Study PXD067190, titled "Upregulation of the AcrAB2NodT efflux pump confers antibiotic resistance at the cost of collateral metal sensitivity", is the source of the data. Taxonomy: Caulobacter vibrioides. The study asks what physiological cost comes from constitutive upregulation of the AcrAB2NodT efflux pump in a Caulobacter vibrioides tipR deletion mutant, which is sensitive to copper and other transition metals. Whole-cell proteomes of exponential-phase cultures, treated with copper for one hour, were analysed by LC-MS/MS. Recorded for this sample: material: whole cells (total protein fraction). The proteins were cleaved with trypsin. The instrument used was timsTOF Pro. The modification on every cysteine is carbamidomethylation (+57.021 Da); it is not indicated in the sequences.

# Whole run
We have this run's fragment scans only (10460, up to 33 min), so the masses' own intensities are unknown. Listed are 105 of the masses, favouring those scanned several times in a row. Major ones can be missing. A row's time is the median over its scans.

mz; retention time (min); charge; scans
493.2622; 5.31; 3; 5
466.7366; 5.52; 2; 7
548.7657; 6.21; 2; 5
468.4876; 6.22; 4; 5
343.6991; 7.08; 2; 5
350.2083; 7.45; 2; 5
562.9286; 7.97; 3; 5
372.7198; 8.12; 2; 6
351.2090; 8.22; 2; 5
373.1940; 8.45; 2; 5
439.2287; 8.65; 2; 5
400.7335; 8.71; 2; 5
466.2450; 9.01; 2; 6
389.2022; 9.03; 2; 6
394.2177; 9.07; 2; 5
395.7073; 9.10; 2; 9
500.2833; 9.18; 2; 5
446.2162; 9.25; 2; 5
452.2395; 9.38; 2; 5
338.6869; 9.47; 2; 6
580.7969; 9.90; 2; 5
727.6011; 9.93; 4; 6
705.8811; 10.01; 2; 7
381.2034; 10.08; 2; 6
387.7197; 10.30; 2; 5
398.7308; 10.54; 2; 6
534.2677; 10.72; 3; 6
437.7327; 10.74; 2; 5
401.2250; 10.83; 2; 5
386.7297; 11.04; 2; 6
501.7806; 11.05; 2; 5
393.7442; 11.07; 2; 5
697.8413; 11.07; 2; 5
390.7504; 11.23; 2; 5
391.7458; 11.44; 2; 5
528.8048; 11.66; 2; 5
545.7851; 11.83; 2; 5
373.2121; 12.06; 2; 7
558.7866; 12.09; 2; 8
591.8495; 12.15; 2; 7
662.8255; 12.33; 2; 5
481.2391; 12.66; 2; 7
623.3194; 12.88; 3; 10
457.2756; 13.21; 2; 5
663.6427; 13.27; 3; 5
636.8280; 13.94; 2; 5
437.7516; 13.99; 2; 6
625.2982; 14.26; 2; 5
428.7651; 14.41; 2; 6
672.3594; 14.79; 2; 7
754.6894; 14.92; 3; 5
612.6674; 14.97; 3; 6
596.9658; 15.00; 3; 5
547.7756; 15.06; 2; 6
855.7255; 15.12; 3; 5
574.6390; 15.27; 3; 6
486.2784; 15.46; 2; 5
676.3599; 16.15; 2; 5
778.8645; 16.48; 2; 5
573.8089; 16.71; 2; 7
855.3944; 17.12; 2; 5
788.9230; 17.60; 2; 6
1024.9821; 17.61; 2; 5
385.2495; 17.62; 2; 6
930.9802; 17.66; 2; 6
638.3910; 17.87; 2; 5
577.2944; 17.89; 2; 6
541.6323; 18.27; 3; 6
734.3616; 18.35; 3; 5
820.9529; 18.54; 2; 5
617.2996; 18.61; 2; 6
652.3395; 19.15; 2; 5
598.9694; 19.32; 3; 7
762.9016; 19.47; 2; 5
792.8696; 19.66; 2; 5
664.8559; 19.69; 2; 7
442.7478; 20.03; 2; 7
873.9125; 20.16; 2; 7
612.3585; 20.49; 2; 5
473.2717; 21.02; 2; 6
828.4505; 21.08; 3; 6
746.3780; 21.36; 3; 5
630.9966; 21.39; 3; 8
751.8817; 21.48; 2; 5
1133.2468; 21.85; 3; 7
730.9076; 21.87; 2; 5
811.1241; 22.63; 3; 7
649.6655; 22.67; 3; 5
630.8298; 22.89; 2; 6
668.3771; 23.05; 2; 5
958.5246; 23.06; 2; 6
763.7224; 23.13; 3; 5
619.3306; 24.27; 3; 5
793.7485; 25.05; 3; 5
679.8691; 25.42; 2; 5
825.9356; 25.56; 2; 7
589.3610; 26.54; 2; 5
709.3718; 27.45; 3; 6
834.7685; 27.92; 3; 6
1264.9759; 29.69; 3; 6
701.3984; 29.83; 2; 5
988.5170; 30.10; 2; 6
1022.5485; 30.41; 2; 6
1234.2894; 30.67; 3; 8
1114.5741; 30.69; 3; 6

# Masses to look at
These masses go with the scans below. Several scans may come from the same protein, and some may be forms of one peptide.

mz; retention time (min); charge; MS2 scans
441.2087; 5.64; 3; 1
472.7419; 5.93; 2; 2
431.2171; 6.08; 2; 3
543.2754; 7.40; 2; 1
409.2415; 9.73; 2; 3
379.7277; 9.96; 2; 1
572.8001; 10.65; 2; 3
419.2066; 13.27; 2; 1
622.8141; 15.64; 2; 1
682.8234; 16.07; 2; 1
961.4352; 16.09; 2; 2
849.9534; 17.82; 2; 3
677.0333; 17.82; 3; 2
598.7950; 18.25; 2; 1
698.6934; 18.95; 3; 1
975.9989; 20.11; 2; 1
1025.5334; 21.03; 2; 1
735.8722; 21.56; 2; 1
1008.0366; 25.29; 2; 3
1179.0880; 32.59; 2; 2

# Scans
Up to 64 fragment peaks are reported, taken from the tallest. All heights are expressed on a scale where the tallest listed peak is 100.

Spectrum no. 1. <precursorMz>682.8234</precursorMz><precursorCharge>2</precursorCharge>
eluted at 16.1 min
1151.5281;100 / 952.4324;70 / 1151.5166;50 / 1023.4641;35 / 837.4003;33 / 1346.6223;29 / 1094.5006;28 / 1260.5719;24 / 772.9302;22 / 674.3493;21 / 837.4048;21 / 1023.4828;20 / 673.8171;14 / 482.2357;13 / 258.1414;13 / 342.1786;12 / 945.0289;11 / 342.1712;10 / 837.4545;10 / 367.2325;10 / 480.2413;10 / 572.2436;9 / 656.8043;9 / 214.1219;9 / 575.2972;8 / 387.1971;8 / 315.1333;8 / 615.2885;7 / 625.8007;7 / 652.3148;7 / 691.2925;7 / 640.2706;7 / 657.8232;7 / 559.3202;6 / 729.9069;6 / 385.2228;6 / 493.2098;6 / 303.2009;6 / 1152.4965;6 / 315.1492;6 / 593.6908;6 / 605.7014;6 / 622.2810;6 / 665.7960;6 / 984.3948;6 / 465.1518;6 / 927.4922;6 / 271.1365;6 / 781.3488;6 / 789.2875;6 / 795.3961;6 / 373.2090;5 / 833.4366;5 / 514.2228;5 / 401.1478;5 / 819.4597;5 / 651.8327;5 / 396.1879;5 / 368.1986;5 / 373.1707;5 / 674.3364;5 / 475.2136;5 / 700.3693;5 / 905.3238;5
Best candidate: NVGAADYDDVGLR - 99%
Matched peaks: 1151.5281 [y(11)+], 952.4324 [y(8)+], 1094.5006 [y(10)+], 674.3493 [y(6)+], 837.4048 [y(7)+], 1023.4828 [y(9)+], 673.8171 [parent-H2O++], 342.1786 [b(4)+], 214.1219 [b(2)+], 625.8007 [y(12)++], 691.2925 [b(7)+], 559.3202 [y(5)+], 271.1365 [b(3)+], 396.1879 [b(5)-NH3+]

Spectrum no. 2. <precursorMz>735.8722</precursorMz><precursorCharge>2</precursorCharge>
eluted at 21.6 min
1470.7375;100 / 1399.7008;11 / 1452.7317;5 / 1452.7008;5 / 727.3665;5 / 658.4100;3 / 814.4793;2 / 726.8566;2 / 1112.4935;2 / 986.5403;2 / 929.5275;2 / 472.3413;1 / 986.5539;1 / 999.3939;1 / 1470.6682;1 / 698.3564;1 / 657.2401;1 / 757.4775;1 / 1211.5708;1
Best candidate: APDSNGDGVADLVLK - 99%
Matched peaks: 1470.7375 [parent+], 1399.7008 [y(14)+], 727.3665 [parent-NH3++], 658.4100 [y(6)+], 726.8566 [parent-H2O++], 1112.4935 [b(12)+], 929.5275 [y(9)+], 472.3413 [y(4)+], 986.5539 [y(10)+], 999.3939 [b(11)+], 657.2401 [b(7)+], 757.4775 [y(7)+], 1211.5708 [b(13)+]

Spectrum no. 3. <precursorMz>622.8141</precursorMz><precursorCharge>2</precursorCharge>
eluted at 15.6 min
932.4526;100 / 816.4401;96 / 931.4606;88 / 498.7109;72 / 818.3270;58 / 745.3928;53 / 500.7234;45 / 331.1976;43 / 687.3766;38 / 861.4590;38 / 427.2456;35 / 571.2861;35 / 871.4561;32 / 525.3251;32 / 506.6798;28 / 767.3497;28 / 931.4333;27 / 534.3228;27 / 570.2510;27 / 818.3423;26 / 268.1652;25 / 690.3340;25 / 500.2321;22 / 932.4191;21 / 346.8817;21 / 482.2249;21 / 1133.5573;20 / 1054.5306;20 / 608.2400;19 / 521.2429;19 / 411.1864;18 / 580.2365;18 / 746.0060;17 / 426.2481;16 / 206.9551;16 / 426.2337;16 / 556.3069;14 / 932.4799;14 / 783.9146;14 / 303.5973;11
Best candidate: EAIDAGYVPGPR - 90%
Matched peaks: 816.4401 [y(8)+], 931.4606 [y(9)+], 745.3928 [y(7)+], 500.2321 [b(5)+], 482.2249 [b(5)-H2O+], 411.1864 [b(4)-H2O+], 426.2481 [y(4)+]

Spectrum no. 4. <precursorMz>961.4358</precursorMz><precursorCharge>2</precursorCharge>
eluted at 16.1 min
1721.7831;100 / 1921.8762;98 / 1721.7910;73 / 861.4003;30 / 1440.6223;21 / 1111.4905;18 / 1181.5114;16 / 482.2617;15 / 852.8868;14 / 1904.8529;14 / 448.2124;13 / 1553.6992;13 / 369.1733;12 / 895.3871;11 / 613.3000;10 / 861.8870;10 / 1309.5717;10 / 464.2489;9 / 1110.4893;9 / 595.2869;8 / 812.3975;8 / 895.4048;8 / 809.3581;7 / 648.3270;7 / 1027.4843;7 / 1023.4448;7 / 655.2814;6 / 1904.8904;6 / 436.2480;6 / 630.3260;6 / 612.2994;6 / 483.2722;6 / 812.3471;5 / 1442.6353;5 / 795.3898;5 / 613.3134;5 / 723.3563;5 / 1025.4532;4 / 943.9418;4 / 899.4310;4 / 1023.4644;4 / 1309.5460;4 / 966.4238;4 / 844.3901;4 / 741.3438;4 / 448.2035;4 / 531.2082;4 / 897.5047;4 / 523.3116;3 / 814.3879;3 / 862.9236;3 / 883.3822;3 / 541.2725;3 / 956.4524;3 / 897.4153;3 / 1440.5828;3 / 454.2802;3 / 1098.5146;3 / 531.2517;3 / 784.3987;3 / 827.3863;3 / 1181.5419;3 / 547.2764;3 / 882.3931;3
Best candidate: EAPAIMQASGASCTVSDAR - 98%
Matched peaks: 1921.8762 [parent+], 1721.7910 [y(17)+], 861.4003 [y(17)++], 1440.6223 [y(14)+], 1181.5114 [y(12)+], 482.2617 [b(5)+], 852.8868 [y(17)-NH3++], 448.2124 [y(4)+], 1553.6992 [y(15)+], 369.1733 [b(4)+], 895.3871 [y(8)+], 613.3000 [b(6)+], 1309.5717 [y(13)+], 464.2489 [b(5)-H2O+], 1110.4893 [y(11)+], 595.2869 [b(6)-H2O+], 812.3975 [b(8)+], 648.3270 [y(6)+], 1027.4843 [b(11)+], 1023.4448 [y(10)+], 655.2814 [y(13)++], 630.3260 [y(6)-H2O+], 723.3563 [b(7)-H2O+], 899.4310 [b(9)+], 966.4238 [y(9)+], 956.4524 [b(10)+], 784.3987 [a(8)+], 547.2764 [y(5)+], 882.3931 [b(9)-NH3+]

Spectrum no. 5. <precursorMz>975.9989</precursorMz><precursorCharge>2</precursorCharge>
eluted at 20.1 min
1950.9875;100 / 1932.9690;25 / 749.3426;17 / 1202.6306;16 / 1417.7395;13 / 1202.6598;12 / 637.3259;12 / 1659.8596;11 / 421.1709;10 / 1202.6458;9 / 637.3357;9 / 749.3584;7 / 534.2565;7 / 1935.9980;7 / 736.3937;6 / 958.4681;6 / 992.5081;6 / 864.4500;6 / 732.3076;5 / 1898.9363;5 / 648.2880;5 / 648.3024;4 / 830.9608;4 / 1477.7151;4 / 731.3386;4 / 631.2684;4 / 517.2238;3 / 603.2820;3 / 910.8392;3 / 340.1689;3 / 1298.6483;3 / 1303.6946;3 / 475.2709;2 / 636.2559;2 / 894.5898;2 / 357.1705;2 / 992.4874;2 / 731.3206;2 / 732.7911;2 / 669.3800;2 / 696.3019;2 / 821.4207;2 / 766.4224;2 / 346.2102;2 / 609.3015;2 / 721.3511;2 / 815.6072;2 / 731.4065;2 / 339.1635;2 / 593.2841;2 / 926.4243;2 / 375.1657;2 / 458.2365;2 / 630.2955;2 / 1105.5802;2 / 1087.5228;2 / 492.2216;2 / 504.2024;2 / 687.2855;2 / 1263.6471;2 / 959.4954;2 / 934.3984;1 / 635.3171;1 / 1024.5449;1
Best candidate: YQELNTPIQQVYQAQK - 99%
Matched peaks: 1950.9875 [parent+], 749.3426 [b(6)+], 1417.7395 [y(12)+], 1202.6598 [y(10)+], 637.3259 [y(5)+], 1659.8596 [y(14)+], 421.1709 [b(3)+], 534.2565 [b(4)+], 736.3937 [y(6)+], 992.5081 [y(8)+], 864.4500 [y(7)+], 732.3076 [b(6)-NH3+], 648.3024 [b(5)+], 1477.7151 [b(12)+], 731.3386 [b(6)-H2O+], 631.2684 [b(5)-NH3+], 517.2238 [b(4)-NH3+], 1303.6946 [y(11)+], 821.4207 [y(14)-H2O++], 346.2102 [y(3)+], 721.3511 [a(6)+], 630.2955 [b(5)-H2O+], 1105.5802 [y(9)+], 1087.5228 [b(9)+], 959.4954 [b(8)+]

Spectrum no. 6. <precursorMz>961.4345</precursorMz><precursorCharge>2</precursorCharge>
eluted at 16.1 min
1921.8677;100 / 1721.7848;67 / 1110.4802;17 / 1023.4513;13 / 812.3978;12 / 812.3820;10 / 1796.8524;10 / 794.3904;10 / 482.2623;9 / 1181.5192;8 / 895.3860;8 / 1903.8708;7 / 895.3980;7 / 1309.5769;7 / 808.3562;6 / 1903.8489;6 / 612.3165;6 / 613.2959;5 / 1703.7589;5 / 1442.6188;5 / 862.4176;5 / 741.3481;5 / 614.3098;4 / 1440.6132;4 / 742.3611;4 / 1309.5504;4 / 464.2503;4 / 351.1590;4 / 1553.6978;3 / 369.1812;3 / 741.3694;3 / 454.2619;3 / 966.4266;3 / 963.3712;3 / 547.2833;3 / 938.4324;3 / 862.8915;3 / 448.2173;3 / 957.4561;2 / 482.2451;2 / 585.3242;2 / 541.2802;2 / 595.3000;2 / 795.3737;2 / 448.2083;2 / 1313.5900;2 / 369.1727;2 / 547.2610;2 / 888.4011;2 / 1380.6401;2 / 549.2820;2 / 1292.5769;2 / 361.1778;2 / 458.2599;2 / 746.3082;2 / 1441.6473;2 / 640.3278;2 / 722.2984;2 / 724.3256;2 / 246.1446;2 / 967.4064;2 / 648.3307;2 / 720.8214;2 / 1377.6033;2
Same precursor as scan 4 and at about the same time. Shared peaks include scan 4's y(9)+, y(10)+, y(11)+, y(12)+, y(13)+, y(14)+, y(15)+ and y(17)+.
Best candidate: EAPAIMQASGASCTVSDAR - 98%
Matched peaks: 1921.8677 [parent+], 1721.7848 [y(17)+], 1110.4802 [y(11)+], 1023.4513 [y(10)+], 812.3978 [b(8)+], 794.3904 [b(8)-H2O+], 482.2623 [b(5)+], 1181.5192 [y(12)+], 895.3980 [y(8)+], 1309.5769 [y(13)+], 808.3562 [y(7)+], 612.3165 [PAIMQA internal], 613.2959 [b(6)+], 1703.7589 [y(17)-H2O+], 1440.6132 [y(14)+], 464.2503 [b(5)-H2O+], 1553.6978 [y(15)+], 741.3694 [b(7)+], 454.2619 [a(5)+], 966.4266 [y(9)+], 547.2833 [y(5)+], 938.4324 [b(10)-H2O+], 448.2173 [y(4)+], 541.2802 [PAIMQ internal], 595.3000 [b(6)-H2O+], 795.3737 [b(8)-NH3+], 369.1727 [b(4)+], 888.4011 [y(18)-NH3++], 1292.5769 [y(13)-NH3+], 361.1778 [y(3)+], 724.3256 [b(7)-NH3+], 648.3307 [y(6)+], 720.8214 [y(14)++]

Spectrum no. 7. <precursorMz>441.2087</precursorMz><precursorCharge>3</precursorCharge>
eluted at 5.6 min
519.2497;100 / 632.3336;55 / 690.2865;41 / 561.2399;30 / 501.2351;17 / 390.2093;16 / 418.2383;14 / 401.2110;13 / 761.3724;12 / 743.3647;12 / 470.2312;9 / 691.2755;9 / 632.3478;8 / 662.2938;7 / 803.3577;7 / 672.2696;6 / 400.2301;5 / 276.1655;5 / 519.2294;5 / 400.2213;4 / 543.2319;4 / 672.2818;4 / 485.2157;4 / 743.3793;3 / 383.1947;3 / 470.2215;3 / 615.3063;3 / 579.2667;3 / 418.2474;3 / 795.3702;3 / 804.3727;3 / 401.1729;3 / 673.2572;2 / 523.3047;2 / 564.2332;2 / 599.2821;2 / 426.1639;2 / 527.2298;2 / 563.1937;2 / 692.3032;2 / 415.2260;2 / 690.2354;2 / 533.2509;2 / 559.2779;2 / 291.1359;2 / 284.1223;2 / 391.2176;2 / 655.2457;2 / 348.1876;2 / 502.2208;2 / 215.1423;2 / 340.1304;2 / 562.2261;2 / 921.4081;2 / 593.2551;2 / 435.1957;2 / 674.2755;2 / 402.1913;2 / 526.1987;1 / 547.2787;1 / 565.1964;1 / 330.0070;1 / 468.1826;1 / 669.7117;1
Best candidate: KGGASCEIENTR - 99%
Matched peaks: 519.2497 [y(4)+], 632.3336 [y(5)+], 690.2865 [b(7)+], 561.2399 [b(6)+], 501.2351 [y(4)-H2O+], 390.2093 [y(3)+], 401.2110 [b(5)+], 761.3724 [y(6)+], 743.3647 [y(6)-H2O+], 662.2938 [a(7)+], 803.3577 [b(8)+], 276.1655 [y(2)+], 543.2319 [b(6)-H2O+], 672.2818 [b(7)-H2O+], 615.3063 [y(5)-NH3+], 673.2572 [b(7)-NH3+], 533.2509 [a(6)+], 502.2208 [y(4)-NH3+], 921.4081 [y(7)+], 402.1913 [b(8)++]

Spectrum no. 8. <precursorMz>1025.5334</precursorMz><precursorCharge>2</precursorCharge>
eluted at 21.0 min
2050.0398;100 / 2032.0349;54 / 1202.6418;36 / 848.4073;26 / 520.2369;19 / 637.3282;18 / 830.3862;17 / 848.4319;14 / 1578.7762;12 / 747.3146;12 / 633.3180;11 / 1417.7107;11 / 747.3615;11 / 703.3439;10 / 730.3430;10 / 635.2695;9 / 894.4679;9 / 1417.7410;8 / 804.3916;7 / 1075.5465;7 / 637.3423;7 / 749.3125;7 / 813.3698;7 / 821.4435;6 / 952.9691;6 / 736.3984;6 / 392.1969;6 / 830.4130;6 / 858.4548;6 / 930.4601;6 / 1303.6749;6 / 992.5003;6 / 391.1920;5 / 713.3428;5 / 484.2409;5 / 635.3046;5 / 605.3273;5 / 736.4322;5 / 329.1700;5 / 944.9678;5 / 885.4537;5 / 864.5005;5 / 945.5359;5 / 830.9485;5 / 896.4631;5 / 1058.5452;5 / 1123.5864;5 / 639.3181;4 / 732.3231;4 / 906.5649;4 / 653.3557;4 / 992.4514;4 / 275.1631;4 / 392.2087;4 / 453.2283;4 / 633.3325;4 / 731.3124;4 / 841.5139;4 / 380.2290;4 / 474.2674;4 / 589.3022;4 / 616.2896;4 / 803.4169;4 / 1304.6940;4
Relative to scan 5, the neutral mass is about 99.07 Da heavier. The peaks in common include that scan's y(5)+, y(6)+, y(8)+, y(10)+, y(11)+ and y(12)+. Moved by the same mass: scan 5's b(3)+ to 520.2369 (b(4)+ here), b(4)+ to 633.3180 (b(5)+ here), b(5)+ to 747.3615 (b(6)+ here), b(6)+ to 848.4073 (b(7)+ here), b(8)+ to 1058.5452 (b(9)+ here).
Best candidate: VYQELNTPIQQVYQAQK - 99%
Matched peaks: 2050.0398 [parent+], 1202.6418 [y(10)+], 848.4073 [b(7)+], 520.2369 [b(4)+], 637.3282 [y(5)+], 633.3180 [b(5)+], 747.3615 [b(6)+], 730.3430 [b(6)-NH3+], 894.4679 [y(15)++], 1417.7410 [y(12)+], 821.4435 [y(14)-H2O++], 736.3984 [y(6)+], 830.4130 [b(7)-H2O+], 1303.6749 [y(11)+], 992.5003 [y(8)+], 391.1920 [b(3)+], 605.3273 [a(5)+], 885.4537 [y(15)-H2O++], 1058.5452 [b(9)+], 474.2674 [y(4)+], 616.2896 [b(5)-NH3+]

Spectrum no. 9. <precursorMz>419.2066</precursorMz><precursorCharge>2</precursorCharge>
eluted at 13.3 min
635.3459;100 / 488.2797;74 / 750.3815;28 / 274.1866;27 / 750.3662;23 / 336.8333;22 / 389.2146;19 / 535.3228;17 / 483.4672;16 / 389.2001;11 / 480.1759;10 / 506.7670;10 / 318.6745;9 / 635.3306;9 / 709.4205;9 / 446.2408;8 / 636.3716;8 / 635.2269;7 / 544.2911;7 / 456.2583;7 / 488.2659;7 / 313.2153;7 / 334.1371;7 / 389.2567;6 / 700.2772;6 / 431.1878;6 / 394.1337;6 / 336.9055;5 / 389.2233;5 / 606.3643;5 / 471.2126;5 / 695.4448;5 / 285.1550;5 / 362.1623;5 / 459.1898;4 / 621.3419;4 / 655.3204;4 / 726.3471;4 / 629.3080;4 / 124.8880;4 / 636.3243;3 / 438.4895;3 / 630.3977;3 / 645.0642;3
Best candidate: SDFVDVR - 99%
Matched peaks: 635.3459 [y(5)+], 488.2797 [y(4)+], 750.3815 [y(6)+], 274.1866 [y(2)+], 389.2146 [y(3)+], 431.1878 [b(4)-H2O+]

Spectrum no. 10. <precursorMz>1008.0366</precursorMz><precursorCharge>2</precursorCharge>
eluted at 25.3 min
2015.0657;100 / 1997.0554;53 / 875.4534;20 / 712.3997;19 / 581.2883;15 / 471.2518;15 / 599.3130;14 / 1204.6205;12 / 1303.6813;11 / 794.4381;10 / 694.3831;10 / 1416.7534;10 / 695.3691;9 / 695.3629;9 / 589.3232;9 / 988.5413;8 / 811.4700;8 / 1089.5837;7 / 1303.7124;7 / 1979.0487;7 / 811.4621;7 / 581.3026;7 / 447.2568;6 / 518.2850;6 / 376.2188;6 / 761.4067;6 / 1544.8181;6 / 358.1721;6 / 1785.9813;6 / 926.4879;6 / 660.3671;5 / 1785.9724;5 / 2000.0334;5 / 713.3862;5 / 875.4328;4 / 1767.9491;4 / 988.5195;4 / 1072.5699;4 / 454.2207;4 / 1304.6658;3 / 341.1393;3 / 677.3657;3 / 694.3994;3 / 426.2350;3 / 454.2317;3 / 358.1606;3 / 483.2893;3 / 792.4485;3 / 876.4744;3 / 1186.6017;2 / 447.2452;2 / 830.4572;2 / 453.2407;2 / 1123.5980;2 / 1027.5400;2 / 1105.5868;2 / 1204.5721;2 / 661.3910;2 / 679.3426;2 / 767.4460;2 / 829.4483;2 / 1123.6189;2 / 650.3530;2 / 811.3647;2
Best candidate: QTQLQIVDTLNTAAAAAGTK - 99%
Matched peaks: 2015.0657 [parent+], 875.4534 [y(10)+], 712.3997 [b(6)+], 471.2518 [b(4)+], 599.3130 [b(5)+], 1204.6205 [y(13)+], 1303.6813 [y(14)+], 794.4381 [b(7)-NH3+], 694.3831 [b(6)-H2O+], 1416.7534 [y(15)+], 695.3691 [b(6)-NH3+], 589.3232 [y(7)+], 988.5413 [y(11)+], 811.4700 [b(7)+], 1089.5837 [y(12)+], 581.3026 [b(5)-H2O+], 447.2568 [y(5)+], 518.2850 [y(6)+], 376.2188 [y(4)+], 761.4067 [y(9)+], 1544.8181 [y(16)+], 358.1721 [b(3)+], 926.4879 [b(8)+], 660.3671 [y(8)+], 1785.9724 [y(18)+], 1767.9491 [b(18)+], 1072.5699 [y(12)-NH3+], 341.1393 [b(3)-NH3+], 454.2317 [b(4)-NH3+], 483.2893 [QLQI internal], 1186.6017 [y(13)-H2O+], 453.2407 [b(4)-H2O+], 1123.5980 [b(10)-NH3+], 1027.5400 [b(9)+], 829.4483 [y(17)++]

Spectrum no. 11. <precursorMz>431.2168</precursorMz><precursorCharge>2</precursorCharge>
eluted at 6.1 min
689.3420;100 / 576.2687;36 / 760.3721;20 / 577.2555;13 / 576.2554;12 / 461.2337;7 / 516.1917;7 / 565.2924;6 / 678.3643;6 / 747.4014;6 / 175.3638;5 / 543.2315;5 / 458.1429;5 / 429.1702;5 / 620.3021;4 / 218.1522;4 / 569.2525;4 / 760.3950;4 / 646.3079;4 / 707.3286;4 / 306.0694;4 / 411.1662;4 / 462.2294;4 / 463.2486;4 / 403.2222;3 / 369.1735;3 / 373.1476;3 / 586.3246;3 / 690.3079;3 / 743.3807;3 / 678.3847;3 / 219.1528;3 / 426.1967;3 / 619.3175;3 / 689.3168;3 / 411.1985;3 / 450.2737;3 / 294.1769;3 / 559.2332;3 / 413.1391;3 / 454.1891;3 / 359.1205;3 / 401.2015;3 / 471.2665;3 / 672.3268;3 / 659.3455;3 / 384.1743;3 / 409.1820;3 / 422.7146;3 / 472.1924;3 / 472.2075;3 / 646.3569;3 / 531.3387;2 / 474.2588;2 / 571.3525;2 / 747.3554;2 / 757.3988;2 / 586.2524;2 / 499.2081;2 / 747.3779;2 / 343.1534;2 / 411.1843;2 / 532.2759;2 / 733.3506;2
Best candidate: TALDNEAK - 98%
Matched peaks: 689.3420 [y(6)+], 576.2687 [y(5)+], 461.2337 [y(4)+], 218.1522 [y(2)+], 760.3950 [y(7)+], 559.2332 [y(5)-NH3+], 359.1205 [DNE internal], 401.2015 [b(4)+], 672.3268 [y(6)-NH3+], 472.2075 [LDNE internal]

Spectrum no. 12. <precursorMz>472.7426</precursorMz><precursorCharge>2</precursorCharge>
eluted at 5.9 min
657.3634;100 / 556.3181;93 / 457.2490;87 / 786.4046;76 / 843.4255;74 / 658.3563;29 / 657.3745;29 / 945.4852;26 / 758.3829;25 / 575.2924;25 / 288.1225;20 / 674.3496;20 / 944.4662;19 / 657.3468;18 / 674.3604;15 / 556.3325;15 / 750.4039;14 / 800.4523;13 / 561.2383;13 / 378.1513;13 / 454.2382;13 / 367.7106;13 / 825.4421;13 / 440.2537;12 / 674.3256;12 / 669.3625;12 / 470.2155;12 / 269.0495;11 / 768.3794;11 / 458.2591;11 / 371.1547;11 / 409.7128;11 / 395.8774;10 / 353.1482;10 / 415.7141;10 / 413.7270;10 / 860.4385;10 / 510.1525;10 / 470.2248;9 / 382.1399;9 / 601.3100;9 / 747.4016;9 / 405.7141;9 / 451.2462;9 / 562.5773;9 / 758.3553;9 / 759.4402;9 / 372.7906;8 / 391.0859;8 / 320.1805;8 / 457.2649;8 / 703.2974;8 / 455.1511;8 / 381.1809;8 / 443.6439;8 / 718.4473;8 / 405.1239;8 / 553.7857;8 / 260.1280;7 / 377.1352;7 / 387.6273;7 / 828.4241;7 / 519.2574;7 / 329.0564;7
Best candidate: TGETVNRPA - 99%
Matched peaks: 657.3634 [y(6)+], 556.3181 [y(5)+], 457.2490 [y(4)+], 786.4046 [y(7)+], 843.4255 [y(8)+], 371.1547 [b(4)-H2O+], 470.2248 [b(5)-H2O+], 320.1805 [y(6)-H2O++]

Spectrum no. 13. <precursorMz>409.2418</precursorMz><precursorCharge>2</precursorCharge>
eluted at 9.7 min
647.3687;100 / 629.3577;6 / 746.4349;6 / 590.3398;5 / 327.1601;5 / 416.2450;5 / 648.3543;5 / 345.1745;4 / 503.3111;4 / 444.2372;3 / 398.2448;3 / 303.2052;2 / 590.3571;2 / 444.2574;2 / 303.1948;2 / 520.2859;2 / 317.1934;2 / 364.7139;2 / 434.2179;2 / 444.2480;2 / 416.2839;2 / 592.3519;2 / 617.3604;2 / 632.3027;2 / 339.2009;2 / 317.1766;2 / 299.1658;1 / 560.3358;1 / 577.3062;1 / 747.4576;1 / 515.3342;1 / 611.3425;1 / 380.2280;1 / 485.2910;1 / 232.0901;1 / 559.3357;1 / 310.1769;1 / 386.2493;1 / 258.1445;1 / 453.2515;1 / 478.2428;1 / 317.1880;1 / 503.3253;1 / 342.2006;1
Best candidate: AVGSSLVGK - 99%
Matched peaks: 647.3687 [y(7)+], 629.3577 [y(7)-H2O+], 746.4349 [y(8)+], 345.1745 [GSSL internal], 303.2052 [y(3)+], 590.3571 [y(6)+], 364.7139 [y(8)-H2O++], 416.2839 [y(4)+], 503.3253 [y(5)+]

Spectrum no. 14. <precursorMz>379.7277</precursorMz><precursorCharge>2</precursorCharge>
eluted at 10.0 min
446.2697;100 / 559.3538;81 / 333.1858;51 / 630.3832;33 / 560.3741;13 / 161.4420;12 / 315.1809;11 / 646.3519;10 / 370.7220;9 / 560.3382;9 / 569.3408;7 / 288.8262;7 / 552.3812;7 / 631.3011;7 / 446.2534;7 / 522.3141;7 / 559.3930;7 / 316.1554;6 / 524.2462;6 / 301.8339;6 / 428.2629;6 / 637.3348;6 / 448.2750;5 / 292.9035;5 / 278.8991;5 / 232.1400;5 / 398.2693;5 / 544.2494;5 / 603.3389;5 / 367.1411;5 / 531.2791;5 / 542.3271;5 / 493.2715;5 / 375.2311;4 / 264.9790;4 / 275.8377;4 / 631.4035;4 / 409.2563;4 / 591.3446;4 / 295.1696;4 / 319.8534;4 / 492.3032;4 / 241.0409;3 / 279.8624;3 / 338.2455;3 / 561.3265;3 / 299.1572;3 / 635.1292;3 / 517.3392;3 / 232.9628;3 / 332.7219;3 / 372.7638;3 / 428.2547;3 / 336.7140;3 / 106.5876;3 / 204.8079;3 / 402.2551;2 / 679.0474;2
Best candidate: QALLTGR - 98%
Matched peaks: 446.2697 [y(4)+], 559.3538 [y(5)+], 333.1858 [y(3)+], 630.3832 [y(6)+], 370.7220 [parent-H2O++], 428.2629 [y(4)-H2O+], 232.1400 [y(2)+], 542.3271 [y(5)-NH3+]

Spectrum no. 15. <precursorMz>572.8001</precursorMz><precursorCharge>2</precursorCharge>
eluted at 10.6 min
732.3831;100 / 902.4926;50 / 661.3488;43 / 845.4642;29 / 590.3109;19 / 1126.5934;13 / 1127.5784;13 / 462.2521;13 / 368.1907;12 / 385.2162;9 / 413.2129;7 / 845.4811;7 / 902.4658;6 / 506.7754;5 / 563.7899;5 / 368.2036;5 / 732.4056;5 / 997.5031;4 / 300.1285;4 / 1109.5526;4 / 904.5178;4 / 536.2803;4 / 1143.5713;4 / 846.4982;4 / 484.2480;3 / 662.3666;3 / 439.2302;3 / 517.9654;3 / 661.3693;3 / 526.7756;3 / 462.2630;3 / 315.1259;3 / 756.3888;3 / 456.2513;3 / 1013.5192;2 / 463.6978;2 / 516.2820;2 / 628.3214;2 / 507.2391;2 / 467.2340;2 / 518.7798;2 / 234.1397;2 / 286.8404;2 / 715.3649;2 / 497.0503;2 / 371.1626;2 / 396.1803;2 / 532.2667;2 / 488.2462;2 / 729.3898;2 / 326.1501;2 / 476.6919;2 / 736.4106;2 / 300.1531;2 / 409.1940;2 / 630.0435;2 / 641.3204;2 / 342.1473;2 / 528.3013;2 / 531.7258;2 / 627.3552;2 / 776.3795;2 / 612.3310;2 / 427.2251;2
Best candidate: GGQGLAAQDLSK - 99%
Matched peaks: 732.3831 [y(7)+], 902.4926 [y(9)+], 661.3488 [y(6)+], 845.4642 [y(8)+], 590.3109 [y(5)+], 462.2521 [y(4)+], 385.2162 [a(5)+], 413.2129 [b(5)+], 506.7754 [y(10)-H2O++], 563.7899 [parent-H2O++], 300.1285 [b(4)+], 484.2480 [b(6)+], 315.1259 [AQD internal], 456.2513 [a(6)+], 1013.5192 [y(10)-NH3+], 234.1397 [y(2)+], 715.3649 [y(7)-NH3+], 396.1803 [b(5)-NH3+]

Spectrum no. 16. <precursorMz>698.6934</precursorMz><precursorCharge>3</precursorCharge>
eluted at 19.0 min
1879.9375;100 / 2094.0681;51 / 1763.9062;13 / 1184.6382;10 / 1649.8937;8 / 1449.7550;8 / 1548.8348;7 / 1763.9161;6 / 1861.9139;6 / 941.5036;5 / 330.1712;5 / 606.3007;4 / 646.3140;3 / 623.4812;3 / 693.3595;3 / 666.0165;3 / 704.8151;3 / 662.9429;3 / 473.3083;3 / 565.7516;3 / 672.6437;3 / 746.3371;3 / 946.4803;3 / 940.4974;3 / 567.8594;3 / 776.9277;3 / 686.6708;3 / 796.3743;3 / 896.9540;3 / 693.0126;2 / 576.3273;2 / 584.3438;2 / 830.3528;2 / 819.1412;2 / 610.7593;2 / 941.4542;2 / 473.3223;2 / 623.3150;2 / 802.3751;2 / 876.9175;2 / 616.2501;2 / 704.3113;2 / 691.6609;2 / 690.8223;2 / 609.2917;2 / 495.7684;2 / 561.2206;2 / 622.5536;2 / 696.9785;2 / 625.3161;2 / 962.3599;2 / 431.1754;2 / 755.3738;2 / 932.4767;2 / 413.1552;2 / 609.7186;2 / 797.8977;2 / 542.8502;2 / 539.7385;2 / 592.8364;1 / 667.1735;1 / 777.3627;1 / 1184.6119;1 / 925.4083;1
Best candidate: TIDDTVQHPDGEVTIAVVGK - 90%
Matched peaks: 1879.9375 [y(18)+], 2094.0681 [parent+], 1184.6382 [y(12)+], 1649.8937 [y(16)+], 1449.7550 [y(14)+], 1548.8348 [y(15)+], 1861.9139 [y(18)-H2O+], 330.1712 [b(3)+], 704.8151 [b(13)++ 13C], 473.3083 [y(5)+], 746.3371 [b(14)-NH3++], 693.0126 [parent-NH3+++], 802.3751 [b(15)-H2O++], 704.3113 [b(13)++], 431.1754 [DDTV internal], 592.8364 [y(12)++]

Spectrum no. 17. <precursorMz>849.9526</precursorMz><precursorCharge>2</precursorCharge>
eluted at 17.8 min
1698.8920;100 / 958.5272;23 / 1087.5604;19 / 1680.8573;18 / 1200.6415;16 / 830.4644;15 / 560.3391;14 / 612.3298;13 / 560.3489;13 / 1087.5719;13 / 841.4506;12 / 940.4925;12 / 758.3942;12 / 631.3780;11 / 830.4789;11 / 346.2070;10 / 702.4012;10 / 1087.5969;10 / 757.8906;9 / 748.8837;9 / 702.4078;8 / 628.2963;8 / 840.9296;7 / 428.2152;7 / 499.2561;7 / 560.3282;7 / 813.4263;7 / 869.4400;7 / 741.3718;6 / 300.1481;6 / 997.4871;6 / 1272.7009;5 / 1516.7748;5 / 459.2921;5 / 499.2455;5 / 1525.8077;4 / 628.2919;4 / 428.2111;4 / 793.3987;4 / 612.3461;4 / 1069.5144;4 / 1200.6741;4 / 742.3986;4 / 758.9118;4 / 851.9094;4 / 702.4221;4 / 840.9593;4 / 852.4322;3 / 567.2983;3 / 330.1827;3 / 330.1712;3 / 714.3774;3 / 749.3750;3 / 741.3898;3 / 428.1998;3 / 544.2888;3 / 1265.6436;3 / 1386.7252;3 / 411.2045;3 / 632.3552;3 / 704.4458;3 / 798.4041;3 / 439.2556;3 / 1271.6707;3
Best candidate: IAQDALEQQAATLQAK - 99%
Matched peaks: 1698.8920 [parent+], 958.5272 [y(9)+], 560.3391 [y(5)+], 612.3298 [b(6)+], 1087.5719 [y(10)+], 841.4506 [parent-NH3++], 758.3942 [y(14)++ 13C], 631.3780 [y(6)+], 830.4789 [y(8)+], 346.2070 [y(3)+], 757.8906 [y(14)++], 748.8837 [y(14)-H2O++], 702.4078 [y(7)+], 428.2152 [b(4)+], 499.2561 [b(5)+], 869.4400 [b(8)+], 741.3718 [b(7)+], 997.4871 [b(9)+], 459.2921 [y(4)+], 428.2111 [QDAL internal], 793.3987 [y(15)++], 1200.6741 [y(11)+], 840.9593 [parent-H2O++], 749.3750 [y(14)-NH3++], 544.2888 [y(10)++], 1386.7252 [y(13)+], 1271.6707 [y(12)+]

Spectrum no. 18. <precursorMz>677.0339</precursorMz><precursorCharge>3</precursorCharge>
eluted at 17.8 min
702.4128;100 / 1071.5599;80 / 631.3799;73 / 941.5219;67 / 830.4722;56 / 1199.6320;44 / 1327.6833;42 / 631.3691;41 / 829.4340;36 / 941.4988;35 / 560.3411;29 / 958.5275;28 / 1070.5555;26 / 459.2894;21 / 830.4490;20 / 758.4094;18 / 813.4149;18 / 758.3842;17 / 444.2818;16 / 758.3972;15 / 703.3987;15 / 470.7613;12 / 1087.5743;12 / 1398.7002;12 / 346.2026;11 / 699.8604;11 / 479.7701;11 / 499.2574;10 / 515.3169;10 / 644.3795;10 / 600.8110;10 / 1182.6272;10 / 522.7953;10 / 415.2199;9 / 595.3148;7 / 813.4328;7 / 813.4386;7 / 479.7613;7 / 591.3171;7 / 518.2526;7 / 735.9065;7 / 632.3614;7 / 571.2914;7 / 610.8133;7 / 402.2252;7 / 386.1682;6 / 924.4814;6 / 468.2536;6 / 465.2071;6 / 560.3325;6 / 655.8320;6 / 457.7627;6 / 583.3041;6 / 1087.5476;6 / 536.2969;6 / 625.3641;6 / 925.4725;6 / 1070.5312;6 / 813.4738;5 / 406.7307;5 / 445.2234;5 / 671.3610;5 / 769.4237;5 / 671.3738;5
Against scan 17, this peptide measures about 330.19 Da heavier. Shared peaks include that scan's y(3)+, y(4)+, y(5)+, y(6)+, y(7)+, y(8)+, y(9)+ and y(10)+. Moved by the same mass: scan 17's b(4)+ to 758.4094 (b(7)+ here), b(5)+ to 829.4340 (b(8)+ here), b(7)+ to 1071.5599 (b(10)+ here), b(8)+ to 1199.6320 (b(11)+ here), b(9)+ to 1327.6833 (b(12)+ here).
Best candidate: KTTIAQDALEQQAATLQAK - 99%
Matched peaks: 702.4128 [y(7)+], 1071.5599 [b(10)+], 631.3799 [y(6)+], 830.4722 [y(8)+], 1199.6320 [b(11)+], 1327.6833 [b(12)+], 829.4340 [b(8)+], 941.4988 [y(9)-NH3+], 560.3411 [y(5)+], 958.5275 [y(9)+], 1070.5555 [y(10)-NH3+], 459.2894 [y(4)+], 758.4094 [b(7)+], 444.2818 [b(4)+], 470.7613 [y(9)-H2O++], 1087.5743 [y(10)+], 1398.7002 [b(13)+], 346.2026 [y(3)+], 699.8604 [b(13)++], 479.7701 [y(9)++], 515.3169 [b(5)+], 1182.6272 [y(11)-H2O+], 415.2199 [b(8)++], 813.4386 [y(8)-NH3+], 591.3171 [b(11)-H2O++], 386.1682 [EQQ internal], 655.8320 [b(12)-NH3++], 536.2969 [b(10)++], 625.3641 [b(6)-H2O+], 406.7307 [y(8)-H2O++], 671.3610 [parent-NH3+++]

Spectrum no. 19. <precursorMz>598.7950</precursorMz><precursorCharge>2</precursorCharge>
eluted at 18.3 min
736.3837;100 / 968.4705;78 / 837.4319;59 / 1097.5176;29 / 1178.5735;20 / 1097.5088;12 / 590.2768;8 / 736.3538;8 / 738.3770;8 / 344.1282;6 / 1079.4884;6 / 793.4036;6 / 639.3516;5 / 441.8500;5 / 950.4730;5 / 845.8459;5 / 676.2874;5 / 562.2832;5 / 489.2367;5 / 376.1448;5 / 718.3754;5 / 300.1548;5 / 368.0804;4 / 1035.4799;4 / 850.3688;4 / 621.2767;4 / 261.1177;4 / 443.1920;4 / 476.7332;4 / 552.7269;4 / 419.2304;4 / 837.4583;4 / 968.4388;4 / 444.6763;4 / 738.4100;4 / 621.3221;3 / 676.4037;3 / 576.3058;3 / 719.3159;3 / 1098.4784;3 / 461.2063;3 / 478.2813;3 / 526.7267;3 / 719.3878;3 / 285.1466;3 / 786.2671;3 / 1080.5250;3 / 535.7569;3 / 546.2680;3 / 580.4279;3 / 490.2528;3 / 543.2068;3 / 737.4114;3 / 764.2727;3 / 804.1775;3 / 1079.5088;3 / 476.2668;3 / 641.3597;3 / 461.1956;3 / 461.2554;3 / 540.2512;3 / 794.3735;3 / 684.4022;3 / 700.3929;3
Best candidate: VEMTPYDLTK - 99%
Matched peaks: 736.3837 [y(6)+], 968.4705 [y(8)+], 837.4319 [y(7)+], 1097.5176 [y(9)+], 590.2768 [parent-NH3++], 950.4730 [y(8)-H2O+], 718.3754 [y(6)-H2O+], 443.1920 [b(4)-H2O+], 621.3221 [y(5)-H2O+], 461.2063 [b(4)+], 1079.5088 [y(9)-H2O+], 476.2668 [y(4)+], 540.2512 [b(5)-H2O+]

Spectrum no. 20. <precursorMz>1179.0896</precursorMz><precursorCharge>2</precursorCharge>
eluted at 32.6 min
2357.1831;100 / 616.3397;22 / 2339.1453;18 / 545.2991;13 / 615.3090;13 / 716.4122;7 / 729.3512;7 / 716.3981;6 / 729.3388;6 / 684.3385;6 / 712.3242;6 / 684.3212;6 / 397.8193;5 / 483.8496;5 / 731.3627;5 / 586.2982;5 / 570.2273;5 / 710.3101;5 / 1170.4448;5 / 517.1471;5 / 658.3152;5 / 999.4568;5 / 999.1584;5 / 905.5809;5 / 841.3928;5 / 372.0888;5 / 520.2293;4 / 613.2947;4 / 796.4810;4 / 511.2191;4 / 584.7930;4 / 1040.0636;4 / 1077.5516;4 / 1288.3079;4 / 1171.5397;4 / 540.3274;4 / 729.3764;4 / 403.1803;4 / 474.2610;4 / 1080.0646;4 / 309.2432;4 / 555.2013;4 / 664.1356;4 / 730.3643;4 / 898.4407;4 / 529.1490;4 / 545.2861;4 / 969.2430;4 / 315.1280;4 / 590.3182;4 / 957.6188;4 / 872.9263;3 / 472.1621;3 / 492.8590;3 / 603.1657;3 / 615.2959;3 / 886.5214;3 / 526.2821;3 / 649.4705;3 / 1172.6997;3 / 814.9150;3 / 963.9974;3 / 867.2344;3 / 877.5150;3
Best candidate: EAVMLANPAMDITDAVVAALDAR - 90%
Matched peaks: 616.3397 [y(6)+], 545.2991 [y(5)+], 615.3090 [b(6)+], 729.3512 [b(7)+], 712.3242 [b(7)-NH3+], 474.2610 [y(4)+], 898.4407 [y(18)-H2O++], 814.9150 [y(16)++], 963.9974 [y(19)++]

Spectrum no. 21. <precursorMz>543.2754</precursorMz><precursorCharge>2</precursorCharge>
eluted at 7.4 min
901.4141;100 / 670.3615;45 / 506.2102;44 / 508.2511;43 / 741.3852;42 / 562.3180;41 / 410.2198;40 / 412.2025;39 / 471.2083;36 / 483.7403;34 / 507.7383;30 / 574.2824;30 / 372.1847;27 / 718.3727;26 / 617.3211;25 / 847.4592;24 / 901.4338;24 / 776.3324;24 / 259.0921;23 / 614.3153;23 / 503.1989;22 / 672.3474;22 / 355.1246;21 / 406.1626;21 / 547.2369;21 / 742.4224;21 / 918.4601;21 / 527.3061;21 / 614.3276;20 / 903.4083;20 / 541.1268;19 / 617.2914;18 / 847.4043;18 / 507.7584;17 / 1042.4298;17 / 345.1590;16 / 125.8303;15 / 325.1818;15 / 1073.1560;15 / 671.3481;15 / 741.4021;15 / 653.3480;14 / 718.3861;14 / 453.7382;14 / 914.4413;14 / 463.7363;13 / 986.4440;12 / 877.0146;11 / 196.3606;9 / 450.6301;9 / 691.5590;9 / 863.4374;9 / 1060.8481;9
Best candidate: ALCAGSGPQPK - 90%
Matched peaks: 901.4141 [y(9)+], 670.3615 [y(7)+], 741.3852 [y(8)+], 507.7584 [y(10)++], 345.1590 [b(3)+]

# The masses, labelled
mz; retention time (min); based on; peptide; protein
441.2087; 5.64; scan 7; KGGASCEIENTR; Uncharacterized protein (Q9AB40)
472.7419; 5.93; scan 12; TGETVNRPA; hup
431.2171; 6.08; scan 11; TALDNEAK; Outer membrane chaperone Skp (Q9A712)
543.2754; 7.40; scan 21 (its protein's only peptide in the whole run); ALCAGSGPQPK; Methyltransferase (A0A290MJQ0) (rests on one peptide)
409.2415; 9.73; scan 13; AVGSSLVGK; Outer membrane chaperone Skp (Q9A712)
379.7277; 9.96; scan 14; QALLTGR; gyrA
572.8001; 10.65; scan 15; GGQGLAAQDLSK; gyrA
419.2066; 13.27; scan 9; SDFVDVR; gyrA
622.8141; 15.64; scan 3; EAIDAGYVPGPR; Amidohydrolase family protein (A0A290MH44)
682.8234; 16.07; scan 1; NVGAADYDDVGLR; Amidohydrolase family protein (A0A290MH44)
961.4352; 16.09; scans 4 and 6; EAPAIMQASGASCTVSDAR; Uncharacterized protein (Q9AB40)
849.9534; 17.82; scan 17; IAQDALEQQAATLQAK; Outer membrane chaperone Skp (Q9A712)
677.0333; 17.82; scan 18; KTTIAQDALEQQAATLQAK; Outer membrane chaperone Skp (Q9A712)
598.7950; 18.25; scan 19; VEMTPYDLTK; infA
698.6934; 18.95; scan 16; TIDDTVQHPDGEVTIAVVGK; pyrG
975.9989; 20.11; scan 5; YQELNTPIQQVYQAQK; Outer membrane chaperone Skp (Q9A712)
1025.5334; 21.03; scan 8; VYQELNTPIQQVYQAQK; Outer membrane chaperone Skp (Q9A712)
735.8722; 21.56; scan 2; APDSNGDGVADLVLK; Autotransporter domain-containing protein (Q9ABE0)
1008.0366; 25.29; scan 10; QTQLQIVDTLNTAAAAAGTK; Uncharacterized protein (Q9AB40)
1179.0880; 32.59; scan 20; EAVMLANPAMDITDAVVAALDAR; Outer membrane chaperone Skp (Q9A712)

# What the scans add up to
- Scans 1 and 3: 2 peptides of Amidohydrolase family protein (CA606_01575, A0A290MH44). These scans cover residues 131-155 of its 427 residues.
- Scans 4, 6, 7 and 10: 3 peptides of Uncharacterized protein (CC_0394, Q9AB40). These scans cover residues 67-85, 158-169 and 226-245 of its 470 residues.
- Scans 5, 8, 11, 13, 17, 18 and 20: 7 peptides of Outer membrane chaperone Skp (CC_1914, Q9A712). These scans cover residues 53-61, 83-90, 96-114, 140-156 and 164-186 of its 212 residues.
- Scans 9, 14 and 15: 3 peptides of DNA gyrase subunit A (gyrA, Q9A7Y8). These scans cover residues 240-246, 664-670 and 828-839 of its 919 residues.